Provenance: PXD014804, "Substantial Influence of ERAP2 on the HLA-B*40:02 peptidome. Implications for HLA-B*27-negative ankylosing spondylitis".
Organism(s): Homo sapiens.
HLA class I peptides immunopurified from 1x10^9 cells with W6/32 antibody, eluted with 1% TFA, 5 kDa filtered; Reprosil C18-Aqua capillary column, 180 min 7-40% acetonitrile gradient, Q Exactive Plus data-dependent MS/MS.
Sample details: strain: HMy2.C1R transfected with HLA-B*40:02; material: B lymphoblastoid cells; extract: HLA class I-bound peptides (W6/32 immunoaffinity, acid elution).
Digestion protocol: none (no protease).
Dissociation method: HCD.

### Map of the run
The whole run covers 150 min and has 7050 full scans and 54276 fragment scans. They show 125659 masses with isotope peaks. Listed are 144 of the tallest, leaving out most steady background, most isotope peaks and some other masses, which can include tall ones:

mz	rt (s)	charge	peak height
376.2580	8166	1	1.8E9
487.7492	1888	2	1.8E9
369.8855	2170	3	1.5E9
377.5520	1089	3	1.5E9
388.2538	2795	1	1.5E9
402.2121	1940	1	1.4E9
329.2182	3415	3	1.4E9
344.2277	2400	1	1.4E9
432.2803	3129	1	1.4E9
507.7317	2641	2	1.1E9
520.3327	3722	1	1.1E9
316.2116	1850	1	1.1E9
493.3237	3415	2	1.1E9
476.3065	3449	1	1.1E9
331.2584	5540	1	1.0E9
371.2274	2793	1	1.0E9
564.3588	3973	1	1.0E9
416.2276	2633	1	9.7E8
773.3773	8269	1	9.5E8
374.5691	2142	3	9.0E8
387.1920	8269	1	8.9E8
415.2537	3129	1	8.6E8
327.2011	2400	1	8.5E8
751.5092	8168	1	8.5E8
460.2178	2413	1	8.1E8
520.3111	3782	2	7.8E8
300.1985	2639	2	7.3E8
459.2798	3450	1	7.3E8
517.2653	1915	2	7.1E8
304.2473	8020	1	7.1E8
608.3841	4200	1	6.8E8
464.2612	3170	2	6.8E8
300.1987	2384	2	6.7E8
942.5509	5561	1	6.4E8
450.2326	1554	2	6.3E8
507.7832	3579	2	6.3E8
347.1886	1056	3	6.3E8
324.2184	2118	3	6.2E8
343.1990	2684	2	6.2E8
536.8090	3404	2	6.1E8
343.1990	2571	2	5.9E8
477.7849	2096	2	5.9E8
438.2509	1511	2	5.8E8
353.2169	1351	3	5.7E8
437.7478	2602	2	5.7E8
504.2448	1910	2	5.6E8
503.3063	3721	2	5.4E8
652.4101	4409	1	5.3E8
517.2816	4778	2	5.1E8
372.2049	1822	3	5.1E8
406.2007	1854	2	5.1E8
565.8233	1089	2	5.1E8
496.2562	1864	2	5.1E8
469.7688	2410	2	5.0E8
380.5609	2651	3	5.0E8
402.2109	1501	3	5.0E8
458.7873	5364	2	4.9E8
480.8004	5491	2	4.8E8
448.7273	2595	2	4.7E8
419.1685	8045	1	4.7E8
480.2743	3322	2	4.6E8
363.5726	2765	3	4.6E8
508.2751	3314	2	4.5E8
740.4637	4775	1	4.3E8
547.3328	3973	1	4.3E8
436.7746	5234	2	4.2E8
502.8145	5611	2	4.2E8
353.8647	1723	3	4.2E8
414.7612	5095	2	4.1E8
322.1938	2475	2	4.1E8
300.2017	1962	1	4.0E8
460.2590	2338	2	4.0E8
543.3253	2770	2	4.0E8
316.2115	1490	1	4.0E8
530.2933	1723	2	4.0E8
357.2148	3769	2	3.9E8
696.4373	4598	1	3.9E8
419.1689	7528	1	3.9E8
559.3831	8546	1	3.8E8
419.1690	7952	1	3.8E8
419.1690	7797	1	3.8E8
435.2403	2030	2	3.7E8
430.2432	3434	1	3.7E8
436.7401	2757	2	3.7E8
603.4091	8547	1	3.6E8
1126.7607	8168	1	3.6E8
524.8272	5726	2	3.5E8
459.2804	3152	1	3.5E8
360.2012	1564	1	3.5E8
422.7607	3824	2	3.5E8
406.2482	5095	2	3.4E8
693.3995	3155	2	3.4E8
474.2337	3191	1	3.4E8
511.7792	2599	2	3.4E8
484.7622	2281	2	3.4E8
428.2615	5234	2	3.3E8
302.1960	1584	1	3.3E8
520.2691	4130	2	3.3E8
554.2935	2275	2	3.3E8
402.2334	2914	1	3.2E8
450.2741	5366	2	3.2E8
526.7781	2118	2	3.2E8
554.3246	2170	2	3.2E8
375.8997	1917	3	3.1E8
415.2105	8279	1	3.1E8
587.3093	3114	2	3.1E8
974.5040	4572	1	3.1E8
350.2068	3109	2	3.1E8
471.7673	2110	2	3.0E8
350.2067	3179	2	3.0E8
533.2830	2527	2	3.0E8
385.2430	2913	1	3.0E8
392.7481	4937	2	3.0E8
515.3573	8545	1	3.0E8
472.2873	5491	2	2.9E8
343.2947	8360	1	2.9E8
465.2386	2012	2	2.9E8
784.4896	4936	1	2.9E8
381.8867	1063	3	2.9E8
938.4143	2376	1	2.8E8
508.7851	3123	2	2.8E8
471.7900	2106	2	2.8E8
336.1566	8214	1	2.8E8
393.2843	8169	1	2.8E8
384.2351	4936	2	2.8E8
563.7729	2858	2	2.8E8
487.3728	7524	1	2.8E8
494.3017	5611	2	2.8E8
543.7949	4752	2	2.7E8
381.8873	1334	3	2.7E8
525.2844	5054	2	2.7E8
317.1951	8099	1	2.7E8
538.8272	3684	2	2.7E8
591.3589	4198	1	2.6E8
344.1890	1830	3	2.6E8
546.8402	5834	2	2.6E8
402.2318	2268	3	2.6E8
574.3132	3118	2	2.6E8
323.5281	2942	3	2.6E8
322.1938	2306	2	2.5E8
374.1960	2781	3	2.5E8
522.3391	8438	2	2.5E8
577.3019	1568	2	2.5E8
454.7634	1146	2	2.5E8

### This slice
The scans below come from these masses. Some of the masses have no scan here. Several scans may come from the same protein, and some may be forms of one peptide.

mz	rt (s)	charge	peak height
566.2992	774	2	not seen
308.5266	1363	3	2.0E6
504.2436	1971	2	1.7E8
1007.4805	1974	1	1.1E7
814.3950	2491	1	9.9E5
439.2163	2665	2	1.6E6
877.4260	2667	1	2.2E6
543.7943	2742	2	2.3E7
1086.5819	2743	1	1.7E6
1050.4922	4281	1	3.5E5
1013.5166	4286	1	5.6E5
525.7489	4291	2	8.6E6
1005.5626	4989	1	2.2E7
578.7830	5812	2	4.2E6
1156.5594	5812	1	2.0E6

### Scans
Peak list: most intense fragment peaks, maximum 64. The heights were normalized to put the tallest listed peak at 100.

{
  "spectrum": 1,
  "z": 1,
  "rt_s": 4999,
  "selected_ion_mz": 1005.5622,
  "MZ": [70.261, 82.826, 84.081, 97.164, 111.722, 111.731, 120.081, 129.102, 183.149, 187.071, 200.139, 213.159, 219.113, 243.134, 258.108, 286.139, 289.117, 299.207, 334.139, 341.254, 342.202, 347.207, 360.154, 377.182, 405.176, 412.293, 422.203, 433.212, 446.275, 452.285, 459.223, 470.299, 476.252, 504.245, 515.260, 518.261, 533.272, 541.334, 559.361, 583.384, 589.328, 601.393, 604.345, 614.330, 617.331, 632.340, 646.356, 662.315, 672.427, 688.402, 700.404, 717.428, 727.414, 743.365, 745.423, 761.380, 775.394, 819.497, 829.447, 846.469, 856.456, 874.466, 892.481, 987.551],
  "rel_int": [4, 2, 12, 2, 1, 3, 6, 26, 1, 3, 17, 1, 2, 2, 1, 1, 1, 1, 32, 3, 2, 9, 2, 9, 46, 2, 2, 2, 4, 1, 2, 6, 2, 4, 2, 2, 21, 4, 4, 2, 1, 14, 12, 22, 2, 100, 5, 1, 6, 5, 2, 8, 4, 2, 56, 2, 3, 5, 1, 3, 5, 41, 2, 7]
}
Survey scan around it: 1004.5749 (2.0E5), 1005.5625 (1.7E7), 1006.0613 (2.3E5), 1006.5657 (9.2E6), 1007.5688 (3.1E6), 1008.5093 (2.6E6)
Ranked matches:
#1 ADFAKVLEL [unlikely]
Source protein: AH receptor-interacting protein (AIP, O00170), if the peptide is right
Ion assignments: 84.081: K-NH3 immonium; 120.081: F immonium; 187.071: b2; 200.139: int AK; 213.159: int VL; 219.113: int FA; 243.134: y2-H2O; 299.207: int AKV; 334.139: b3; 341.254: int KVL; 342.202: int VLE; 347.207: int FAK; 377.182: a4; 405.176: b4; 412.293: int AKVL; 446.275: int FAKV; 470.299: int KVLE; 515.260: b5-H2O; 533.272: b5; 583.384: y5-H2O; 601.393: y5; 604.345: a6; 614.330: b6-H2O; 632.340: b6; 672.427: y6; 717.428: a7; 727.414: b7-H2O; 745.423: b7; 819.497: y7; 846.469: a8; 856.456: b8-H2O; 874.466: b8; 987.551: precursor-H2O

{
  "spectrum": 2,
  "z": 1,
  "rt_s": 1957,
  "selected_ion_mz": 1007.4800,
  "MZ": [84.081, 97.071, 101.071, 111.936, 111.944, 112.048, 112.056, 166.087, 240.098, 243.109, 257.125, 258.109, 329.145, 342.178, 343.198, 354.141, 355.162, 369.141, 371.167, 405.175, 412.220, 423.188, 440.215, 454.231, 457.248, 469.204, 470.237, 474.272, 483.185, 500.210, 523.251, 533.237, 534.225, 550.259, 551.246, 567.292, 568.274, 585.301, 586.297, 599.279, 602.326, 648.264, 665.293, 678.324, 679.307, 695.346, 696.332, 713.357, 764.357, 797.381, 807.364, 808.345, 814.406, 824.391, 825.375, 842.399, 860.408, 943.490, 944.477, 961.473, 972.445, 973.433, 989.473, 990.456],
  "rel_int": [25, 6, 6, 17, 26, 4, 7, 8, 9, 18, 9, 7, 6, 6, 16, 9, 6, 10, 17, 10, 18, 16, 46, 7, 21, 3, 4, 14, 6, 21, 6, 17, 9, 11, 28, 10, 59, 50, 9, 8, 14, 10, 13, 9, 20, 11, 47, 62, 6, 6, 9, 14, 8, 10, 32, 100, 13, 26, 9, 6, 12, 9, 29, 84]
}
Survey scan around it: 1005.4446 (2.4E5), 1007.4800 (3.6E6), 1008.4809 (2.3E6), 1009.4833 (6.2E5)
Ranked matches:
#1 KDVNQQEF [confident]
Source protein: Small ribosomal subunit protein eS19 (RPS19, P39019)
Ion assignments: 84.081: K-NH3 immonium; 101.071: Q immonium; 166.087: y1; 240.098: int QE-H2O; 243.109: int NQ; 257.125: int QQ; 258.109: int QE; 329.145: int DVN; 342.178: int VNQ; 343.198: b3; 371.167: int NQQ; 405.175: y3-H2O; 423.188: y3; 440.215: b4-NH3; 470.237: int VNQQ; 500.210: int NQQE; 533.237: y4-H2O; 534.225: y4-NH3; 551.246: y4; 567.292: b5-H2O; 568.274: b5-NH3; 585.301: b5; 648.264: y5-NH3; 665.293: y5; 695.346: b6-H2O; 696.332: b6-NH3; 713.357: b6; 764.357: y6; 814.406: a7; 824.391: b7-H2O; 825.375: b7-NH3; 842.399: b7; 989.473: precursor-H2O; 990.456: precursor-NH3

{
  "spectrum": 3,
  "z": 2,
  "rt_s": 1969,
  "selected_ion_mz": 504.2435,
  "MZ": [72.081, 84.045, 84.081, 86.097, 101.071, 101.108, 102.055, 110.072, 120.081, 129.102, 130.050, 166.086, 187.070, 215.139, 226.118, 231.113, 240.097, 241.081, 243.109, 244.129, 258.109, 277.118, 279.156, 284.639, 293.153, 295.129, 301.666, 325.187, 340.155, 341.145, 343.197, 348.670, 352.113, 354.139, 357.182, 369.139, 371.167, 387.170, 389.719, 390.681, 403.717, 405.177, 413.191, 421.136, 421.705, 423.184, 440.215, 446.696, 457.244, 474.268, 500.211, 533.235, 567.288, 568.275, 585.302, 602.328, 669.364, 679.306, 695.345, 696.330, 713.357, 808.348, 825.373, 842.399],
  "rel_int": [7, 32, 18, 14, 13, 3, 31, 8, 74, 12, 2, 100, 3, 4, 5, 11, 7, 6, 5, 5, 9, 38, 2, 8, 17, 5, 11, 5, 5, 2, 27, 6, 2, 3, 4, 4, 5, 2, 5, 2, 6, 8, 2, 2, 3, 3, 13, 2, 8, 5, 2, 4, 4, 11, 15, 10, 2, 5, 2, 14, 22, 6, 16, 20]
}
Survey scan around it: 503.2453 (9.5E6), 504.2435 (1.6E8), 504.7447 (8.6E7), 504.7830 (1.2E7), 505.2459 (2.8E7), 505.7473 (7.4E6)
The same neutral mass as scan 2, in a different charge state and at about the same time. Shared peaks include that scan's b3, b5, b6, b7, y1 and y3.
Ranked matches:
#1 KDVNQQEF [confident]
Source protein: Small ribosomal subunit protein eS19 (RPS19, P39019)
Ion assignments: 72.081: V immonium; 84.045: E-H2O immonium; 84.081: K-NH3 immonium; 101.071: Q immonium; 101.108: a1; 102.055: E immonium; 120.081: F immonium; 166.086: y1; 226.118: b2-H2O; 240.097: int QE-H2O; 243.109: int NQ; 244.129: b2; 258.109: int QE; 277.118: y2-H2O; 284.639: b5-NH3++; 293.153: b5++; 295.129: y2; 325.187: b3-H2O; 343.197: b3; 348.670: b6-NH3++; 357.182: b6++; 371.167: int NQQ; 405.177: y3-H2O; 413.191: b7-NH3++; 421.705: b7++; 423.184: y3; 440.215: b4-NH3; 457.244: b4; 500.211: int NQQE; 533.235: y4-H2O; 567.288: b5-H2O; 568.275: b5-NH3; 585.302: b5; 695.345: b6-H2O; 696.330: b6-NH3; 713.357: b6; 825.373: b7-NH3; 842.399: b7

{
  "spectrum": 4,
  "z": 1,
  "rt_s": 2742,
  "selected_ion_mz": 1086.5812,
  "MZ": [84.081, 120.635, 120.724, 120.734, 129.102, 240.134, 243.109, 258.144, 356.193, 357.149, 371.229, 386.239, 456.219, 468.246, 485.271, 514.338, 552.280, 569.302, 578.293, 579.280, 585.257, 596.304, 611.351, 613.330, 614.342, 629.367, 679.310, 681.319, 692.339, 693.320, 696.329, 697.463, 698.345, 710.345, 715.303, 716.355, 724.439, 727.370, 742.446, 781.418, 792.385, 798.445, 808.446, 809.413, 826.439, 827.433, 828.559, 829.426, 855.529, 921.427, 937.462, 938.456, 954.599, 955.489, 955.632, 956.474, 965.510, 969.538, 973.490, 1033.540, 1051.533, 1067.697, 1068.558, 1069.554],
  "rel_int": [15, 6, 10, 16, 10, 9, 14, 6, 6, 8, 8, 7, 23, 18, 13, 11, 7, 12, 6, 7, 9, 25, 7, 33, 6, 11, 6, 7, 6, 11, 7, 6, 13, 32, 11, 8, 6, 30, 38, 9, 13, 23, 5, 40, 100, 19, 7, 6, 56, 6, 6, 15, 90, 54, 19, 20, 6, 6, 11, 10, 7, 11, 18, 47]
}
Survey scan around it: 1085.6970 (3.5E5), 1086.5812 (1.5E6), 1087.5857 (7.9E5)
Ranked matches:
#1 KEINQNVEI [confident]
Source protein: Protein bicaudal D homolog 2 (BICD2, Q8TD16)
Ion assignments: 84.081: K-NH3 immonium; 243.109: int NQ; 258.144: b2; 356.193: int INQ; 357.149: int NQN; 371.229: b3; 456.219: int NQNV; 468.246: b4-NH3; 485.271: b4; 596.304: b5-NH3; 613.330: b5; 698.345: y6-H2O; 710.345: b6-NH3; 716.355: y6; 727.370: b6; 798.445: a7; 809.413: b7-NH3; 826.439: b7; 938.456: b8-NH3; 955.489: b8; 1068.558: precursor-H2O; 1069.554: precursor-NH3

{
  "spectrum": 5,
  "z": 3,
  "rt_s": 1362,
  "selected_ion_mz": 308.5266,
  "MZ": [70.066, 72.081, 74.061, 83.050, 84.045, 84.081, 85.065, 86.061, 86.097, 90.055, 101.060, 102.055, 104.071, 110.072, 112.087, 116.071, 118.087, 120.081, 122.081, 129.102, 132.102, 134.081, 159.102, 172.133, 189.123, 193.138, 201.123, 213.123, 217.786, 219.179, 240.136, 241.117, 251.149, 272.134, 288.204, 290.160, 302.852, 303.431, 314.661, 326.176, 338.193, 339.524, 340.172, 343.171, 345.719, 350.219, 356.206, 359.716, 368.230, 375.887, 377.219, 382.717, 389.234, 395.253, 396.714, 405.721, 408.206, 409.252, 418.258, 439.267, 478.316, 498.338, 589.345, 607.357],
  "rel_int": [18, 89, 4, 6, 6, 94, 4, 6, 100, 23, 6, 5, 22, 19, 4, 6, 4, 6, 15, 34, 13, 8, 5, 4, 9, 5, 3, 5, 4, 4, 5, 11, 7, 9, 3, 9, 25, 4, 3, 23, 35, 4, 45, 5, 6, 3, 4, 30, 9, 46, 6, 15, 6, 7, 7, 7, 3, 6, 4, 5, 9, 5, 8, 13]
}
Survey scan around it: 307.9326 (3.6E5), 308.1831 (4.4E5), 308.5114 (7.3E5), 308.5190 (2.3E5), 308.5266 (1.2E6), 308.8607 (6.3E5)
Ranked matches:
#1 KEVKIHVA [probable]
Source protein: tRNA wybutosine-synthesizing protein 5 (TYW5, A2RUC4)
Ion assignments: 72.081: V immonium; 84.045: E-H2O immonium; 84.081: K-NH3 immonium; 86.097: L/I immonium; 90.055: y1; 102.055: E immonium; 110.072: H immonium; 189.123: y2; 240.136: b2-H2O; 241.117: b2-NH3; 302.852: precursor-NH3+++; 350.219: int IHV; 359.716: b6-NH3++; 368.230: b6++; 389.234: y7-H2O++; 409.252: b7-NH3++; 439.267: y4; 478.316: int VKIH

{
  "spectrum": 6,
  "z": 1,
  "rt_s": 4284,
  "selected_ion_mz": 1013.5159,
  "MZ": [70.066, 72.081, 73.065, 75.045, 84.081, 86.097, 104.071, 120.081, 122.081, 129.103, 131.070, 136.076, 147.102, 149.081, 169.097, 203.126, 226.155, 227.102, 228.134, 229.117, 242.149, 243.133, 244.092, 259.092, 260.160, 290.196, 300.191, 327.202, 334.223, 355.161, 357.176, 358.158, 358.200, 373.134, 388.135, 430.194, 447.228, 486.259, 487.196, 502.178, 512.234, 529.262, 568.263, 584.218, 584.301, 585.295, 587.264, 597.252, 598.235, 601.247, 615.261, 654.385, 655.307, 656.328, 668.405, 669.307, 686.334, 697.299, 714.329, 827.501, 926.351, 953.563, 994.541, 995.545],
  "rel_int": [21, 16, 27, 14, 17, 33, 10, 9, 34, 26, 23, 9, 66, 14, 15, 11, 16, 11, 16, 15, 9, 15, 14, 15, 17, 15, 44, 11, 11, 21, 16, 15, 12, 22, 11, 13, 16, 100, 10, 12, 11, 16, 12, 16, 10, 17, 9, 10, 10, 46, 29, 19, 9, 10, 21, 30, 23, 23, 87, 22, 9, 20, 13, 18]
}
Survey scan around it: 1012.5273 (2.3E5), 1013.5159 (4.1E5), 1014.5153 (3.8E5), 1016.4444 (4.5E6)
Ranked matches:
#1 VEEENIPAL [probable]
Source protein: Kinase D-interacting substrate of 220 kDa (KIDINS220, Q9ULH0)
Ion assignments: 70.066: P immonium; 72.081: V immonium; 86.097: L/I immonium; 229.117: b2; 300.191: y3; 357.176: int ENI; 358.158: b3; 373.134: int EEN; 388.135: int EEE; 487.196: b4; 502.178: int EEEN; 584.218: b5-NH3; 601.247: b5; 686.334: a6; 697.299: b6-NH3; 714.329: b6

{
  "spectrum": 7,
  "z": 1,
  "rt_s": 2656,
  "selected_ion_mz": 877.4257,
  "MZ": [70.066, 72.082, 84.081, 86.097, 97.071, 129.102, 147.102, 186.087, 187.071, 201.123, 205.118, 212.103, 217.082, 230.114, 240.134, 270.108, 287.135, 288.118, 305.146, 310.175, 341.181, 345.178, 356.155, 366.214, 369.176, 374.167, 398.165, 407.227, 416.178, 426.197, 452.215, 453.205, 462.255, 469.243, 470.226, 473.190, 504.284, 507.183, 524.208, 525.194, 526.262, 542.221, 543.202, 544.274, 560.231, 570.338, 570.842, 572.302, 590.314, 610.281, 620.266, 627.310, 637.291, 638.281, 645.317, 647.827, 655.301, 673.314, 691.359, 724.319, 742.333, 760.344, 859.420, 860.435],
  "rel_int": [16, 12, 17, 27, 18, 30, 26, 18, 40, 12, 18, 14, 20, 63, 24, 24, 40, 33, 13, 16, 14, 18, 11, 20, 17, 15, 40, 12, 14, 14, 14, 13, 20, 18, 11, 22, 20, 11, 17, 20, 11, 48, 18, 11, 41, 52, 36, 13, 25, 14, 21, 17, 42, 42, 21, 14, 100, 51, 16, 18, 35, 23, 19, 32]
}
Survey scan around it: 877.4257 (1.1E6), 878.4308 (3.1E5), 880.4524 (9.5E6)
Ranked matches:
#1 GETQGSLSV [confident]
Source protein: Protein bicaudal D homolog 2 (BICD2, Q8TD16)
Ion assignments: 72.082: V immonium; 86.097: L/I immonium; 187.071: b2; 205.118: y2; 287.135: int TQG; 288.118: b3; 345.178: int GSLS; 374.167: int TQGS; 398.165: b4-H2O; 416.178: b4; 462.255: y5; 542.221: b6-H2O; 543.202: b6-NH3; 560.231: b6; 572.302: y6-H2O; 590.314: y6; 645.317: a7; 655.301: b7-H2O; 673.314: b7; 691.359: y7; 742.333: b8-H2O; 760.344: b8; 859.420: precursor-H2O

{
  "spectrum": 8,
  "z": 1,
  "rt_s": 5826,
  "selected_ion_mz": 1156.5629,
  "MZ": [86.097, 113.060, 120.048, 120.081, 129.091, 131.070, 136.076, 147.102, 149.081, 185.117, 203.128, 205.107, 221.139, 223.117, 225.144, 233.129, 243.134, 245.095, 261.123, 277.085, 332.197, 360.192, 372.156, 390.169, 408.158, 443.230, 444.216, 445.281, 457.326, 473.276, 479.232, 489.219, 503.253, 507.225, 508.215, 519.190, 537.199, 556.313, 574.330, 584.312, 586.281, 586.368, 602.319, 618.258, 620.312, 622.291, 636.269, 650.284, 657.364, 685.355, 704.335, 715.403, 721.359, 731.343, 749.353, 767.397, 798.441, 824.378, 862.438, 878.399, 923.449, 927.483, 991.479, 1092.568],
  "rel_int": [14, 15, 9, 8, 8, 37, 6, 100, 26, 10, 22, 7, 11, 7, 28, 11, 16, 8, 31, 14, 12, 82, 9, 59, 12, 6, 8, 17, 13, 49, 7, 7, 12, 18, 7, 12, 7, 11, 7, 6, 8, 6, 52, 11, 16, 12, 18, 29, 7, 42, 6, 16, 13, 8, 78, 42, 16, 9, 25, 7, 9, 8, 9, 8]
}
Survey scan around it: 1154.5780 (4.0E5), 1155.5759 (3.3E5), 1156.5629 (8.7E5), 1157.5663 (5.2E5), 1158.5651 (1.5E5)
Ranked matches:
#1 IEM(+15.99)PYVIEF [confident]
Source protein: Protein mono-ADP-ribosyltransferase PARP4 (PARP4, Q9UKK3)
Ion assignments: 86.097: L/I immonium; 120.081: F immonium; 136.076: Y immonium; 243.134: b2; 360.192: int PYV; 390.169: b3; 408.158: int M(+15.99)PY; 473.276: int PYVI; 507.225: int M(+15.99)PYV; 537.199: int EM(+15.99)PY; 602.319: int PYVIE; 622.291: a5; 650.284: b5; 685.355: b6-CH4SO; 721.359: a6; 731.343: b6-H2O; 749.353: b6; 767.397: y6; 798.441: b7-CH4SO; 862.438: b7; 927.483: b8-CH4SO; 991.479: b8

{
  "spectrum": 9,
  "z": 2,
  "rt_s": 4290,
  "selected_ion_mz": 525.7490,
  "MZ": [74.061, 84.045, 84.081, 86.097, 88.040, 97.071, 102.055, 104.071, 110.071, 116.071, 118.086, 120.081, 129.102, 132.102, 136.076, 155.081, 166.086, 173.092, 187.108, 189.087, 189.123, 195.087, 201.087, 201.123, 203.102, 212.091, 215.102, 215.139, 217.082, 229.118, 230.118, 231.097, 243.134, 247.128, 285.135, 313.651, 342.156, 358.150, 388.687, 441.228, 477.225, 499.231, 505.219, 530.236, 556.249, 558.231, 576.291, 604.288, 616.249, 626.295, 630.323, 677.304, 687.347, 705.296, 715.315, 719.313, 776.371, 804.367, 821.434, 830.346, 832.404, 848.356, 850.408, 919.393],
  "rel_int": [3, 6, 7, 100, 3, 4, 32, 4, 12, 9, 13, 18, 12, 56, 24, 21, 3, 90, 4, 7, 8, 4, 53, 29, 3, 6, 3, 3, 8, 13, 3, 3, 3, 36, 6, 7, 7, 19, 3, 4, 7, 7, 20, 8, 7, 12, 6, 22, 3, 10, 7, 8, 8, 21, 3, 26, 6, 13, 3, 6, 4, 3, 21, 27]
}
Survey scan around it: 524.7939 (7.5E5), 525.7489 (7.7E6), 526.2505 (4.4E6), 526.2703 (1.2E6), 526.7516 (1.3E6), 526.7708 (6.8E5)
Ranked matches:
#1 AEYGHFVDI [confident]
Source protein: Transcription initiation factor TFIID subunit 2 (TAF2, Q6P1X5)
Ion assignments: 84.045: E-H2O immonium; 86.097: L/I immonium; 88.040: D immonium; 102.055: E immonium; 110.071: H immonium; 120.081: F immonium; 132.102: y1; 136.076: Y immonium; 173.092: a2; 187.108: int VD-CO; 195.087: int GH; 201.087: b2; 215.102: int VD; 229.118: y2-H2O; 247.128: y2; 285.135: int HF; 342.156: int GHF; 358.150: int YGH; 499.231: int HFVD; 505.219: int YGHF; 530.236: a5; 558.231: b5; 630.323: y5; 677.304: a6; 687.347: y6; 705.296: b6; 776.371: a7; 804.367: b7; 832.404: y7-H2O; 850.408: y7; 919.393: b8

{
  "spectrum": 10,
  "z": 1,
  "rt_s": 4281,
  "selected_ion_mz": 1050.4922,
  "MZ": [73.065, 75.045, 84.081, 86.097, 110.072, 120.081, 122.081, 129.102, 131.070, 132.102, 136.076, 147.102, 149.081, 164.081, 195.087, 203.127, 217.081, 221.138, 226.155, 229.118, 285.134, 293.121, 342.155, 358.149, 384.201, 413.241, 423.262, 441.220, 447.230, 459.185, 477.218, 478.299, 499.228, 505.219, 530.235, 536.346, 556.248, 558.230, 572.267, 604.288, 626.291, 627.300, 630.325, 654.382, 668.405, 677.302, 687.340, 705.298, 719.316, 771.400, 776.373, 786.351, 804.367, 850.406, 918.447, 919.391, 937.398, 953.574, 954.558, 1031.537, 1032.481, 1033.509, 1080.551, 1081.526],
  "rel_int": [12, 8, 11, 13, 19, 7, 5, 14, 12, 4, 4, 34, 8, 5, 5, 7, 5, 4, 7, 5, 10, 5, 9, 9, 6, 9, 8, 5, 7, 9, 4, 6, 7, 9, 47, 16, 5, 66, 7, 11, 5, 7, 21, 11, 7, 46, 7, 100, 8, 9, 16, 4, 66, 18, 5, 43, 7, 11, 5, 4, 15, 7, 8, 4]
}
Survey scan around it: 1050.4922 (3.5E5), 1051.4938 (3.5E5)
Same neutral mass as scan 9, at another charge and at about the same time. The peaks in common include scan 9's b5, b6, b7, b8, y1, y5, y6 and y7.
Ranked matches:
#1 AEYGHFVDI [confident]
Source protein: Transcription initiation factor TFIID subunit 2 (TAF2, Q6P1X5)
Ion assignments: 86.097: L/I immonium; 110.072: H immonium; 120.081: F immonium; 132.102: y1; 136.076: Y immonium; 195.087: int GH; 229.118: y2-H2O; 285.134: int HF; 342.155: int GHF; 358.149: int YGH; 384.201: int HFV; 441.220: int GHFV; 499.228: int HFVD; 505.219: int YGHF; 530.235: a5; 558.230: b5; 630.325: y5; 677.302: a6; 687.340: y6; 705.298: b6; 776.373: a7; 786.351: b7-H2O; 804.367: b7; 850.406: y7; 919.391: b8; 1032.481: precursor-H2O

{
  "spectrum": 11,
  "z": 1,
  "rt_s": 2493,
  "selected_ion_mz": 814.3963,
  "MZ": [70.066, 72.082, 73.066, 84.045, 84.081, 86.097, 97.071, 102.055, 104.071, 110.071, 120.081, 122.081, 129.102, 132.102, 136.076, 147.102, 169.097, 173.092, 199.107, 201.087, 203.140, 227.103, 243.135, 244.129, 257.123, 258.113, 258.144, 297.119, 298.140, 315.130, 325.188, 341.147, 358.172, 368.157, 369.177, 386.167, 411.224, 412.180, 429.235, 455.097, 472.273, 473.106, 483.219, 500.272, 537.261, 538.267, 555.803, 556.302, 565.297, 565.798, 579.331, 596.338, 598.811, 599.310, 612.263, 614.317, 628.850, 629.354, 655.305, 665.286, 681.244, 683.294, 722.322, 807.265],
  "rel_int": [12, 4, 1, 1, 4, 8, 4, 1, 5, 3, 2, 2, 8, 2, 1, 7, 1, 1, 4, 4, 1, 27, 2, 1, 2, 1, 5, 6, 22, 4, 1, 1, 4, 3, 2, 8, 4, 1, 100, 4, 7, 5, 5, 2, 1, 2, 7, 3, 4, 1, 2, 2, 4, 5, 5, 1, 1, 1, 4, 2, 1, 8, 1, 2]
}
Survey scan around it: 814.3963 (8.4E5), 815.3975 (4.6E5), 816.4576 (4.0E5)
Ranked matches:
#1 AEGGAPEAI [confident]
Source protein: SH3 domain-binding protein 1 (SH3BP1, Q9Y3L3)
Ion assignments: 70.066: P immonium; 84.045: E-H2O immonium; 86.097: L/I immonium; 102.055: E immonium; 132.102: y1; 169.097: int AP; 173.092: a2; 199.107: int PE-CO; 201.087: b2; 203.140: y2; 227.103: int PE; 297.119: b4-H2O; 298.140: int APE; 315.130: b4; 358.172: a5; 368.157: b5-H2O; 369.177: int APEA; 386.167: b5; 411.224: y4-H2O; 429.235: y4; 483.219: b6; 500.272: y5; 612.263: b7; 614.317: y7; 655.305: a8; 665.286: b8-H2O; 683.294: b8

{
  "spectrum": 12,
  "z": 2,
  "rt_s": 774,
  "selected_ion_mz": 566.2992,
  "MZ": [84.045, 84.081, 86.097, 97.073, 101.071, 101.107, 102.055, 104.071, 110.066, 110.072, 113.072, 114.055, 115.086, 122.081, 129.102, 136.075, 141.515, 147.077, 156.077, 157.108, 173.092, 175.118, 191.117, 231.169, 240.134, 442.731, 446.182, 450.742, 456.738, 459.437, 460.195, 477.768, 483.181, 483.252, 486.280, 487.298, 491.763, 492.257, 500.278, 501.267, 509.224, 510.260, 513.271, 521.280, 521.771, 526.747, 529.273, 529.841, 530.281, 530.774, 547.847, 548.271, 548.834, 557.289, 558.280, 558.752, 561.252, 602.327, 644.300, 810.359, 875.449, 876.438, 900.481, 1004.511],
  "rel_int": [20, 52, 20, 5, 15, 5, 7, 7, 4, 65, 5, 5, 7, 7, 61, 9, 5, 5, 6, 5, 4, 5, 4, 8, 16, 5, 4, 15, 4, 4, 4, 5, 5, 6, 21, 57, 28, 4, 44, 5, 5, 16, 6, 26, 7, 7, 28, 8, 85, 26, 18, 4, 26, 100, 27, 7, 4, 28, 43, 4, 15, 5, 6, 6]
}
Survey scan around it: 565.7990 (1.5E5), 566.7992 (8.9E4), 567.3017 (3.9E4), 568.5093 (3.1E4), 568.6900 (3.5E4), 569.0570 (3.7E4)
Ranked matches: unassigned

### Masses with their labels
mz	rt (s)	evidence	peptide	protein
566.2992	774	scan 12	not assigned	-
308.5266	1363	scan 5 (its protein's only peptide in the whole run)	KEVKIHVA	TYW5 (rests on one peptide)
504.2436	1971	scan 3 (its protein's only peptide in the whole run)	KDVNQQEF	RPS19 (rests on one peptide)
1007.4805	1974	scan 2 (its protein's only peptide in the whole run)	KDVNQQEF	RPS19 (rests on one peptide)
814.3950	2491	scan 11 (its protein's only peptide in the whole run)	AEGGAPEAI	SH3BP1 (rests on one peptide)
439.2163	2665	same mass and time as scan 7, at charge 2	GETQGSLSV	BICD2
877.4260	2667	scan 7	GETQGSLSV	BICD2
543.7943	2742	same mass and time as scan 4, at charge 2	KEINQNVEI	BICD2
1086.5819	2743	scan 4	KEINQNVEI	BICD2
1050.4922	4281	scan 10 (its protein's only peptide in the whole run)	AEYGHFVDI	TAF2 (rests on one peptide)
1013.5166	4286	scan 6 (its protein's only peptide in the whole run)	VEEENIPAL	KIDINS220 (rests on one peptide)
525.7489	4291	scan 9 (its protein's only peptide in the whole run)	AEYGHFVDI	TAF2 (rests on one peptide)
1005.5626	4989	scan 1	ADFAKVLEL (only a guess)	AIP, if the peptide is right
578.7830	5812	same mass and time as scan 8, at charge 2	IEM(+15.99)PYVIEF	PARP4
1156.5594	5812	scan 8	IEM(+15.99)PYVIEF	PARP4

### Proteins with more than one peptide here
- Scans 4 and 7: 2 peptides of Protein bicaudal D homolog 2 (BICD2, Q8TD16). These scans cover residues 150-158 and 514-522 of its 824 residues.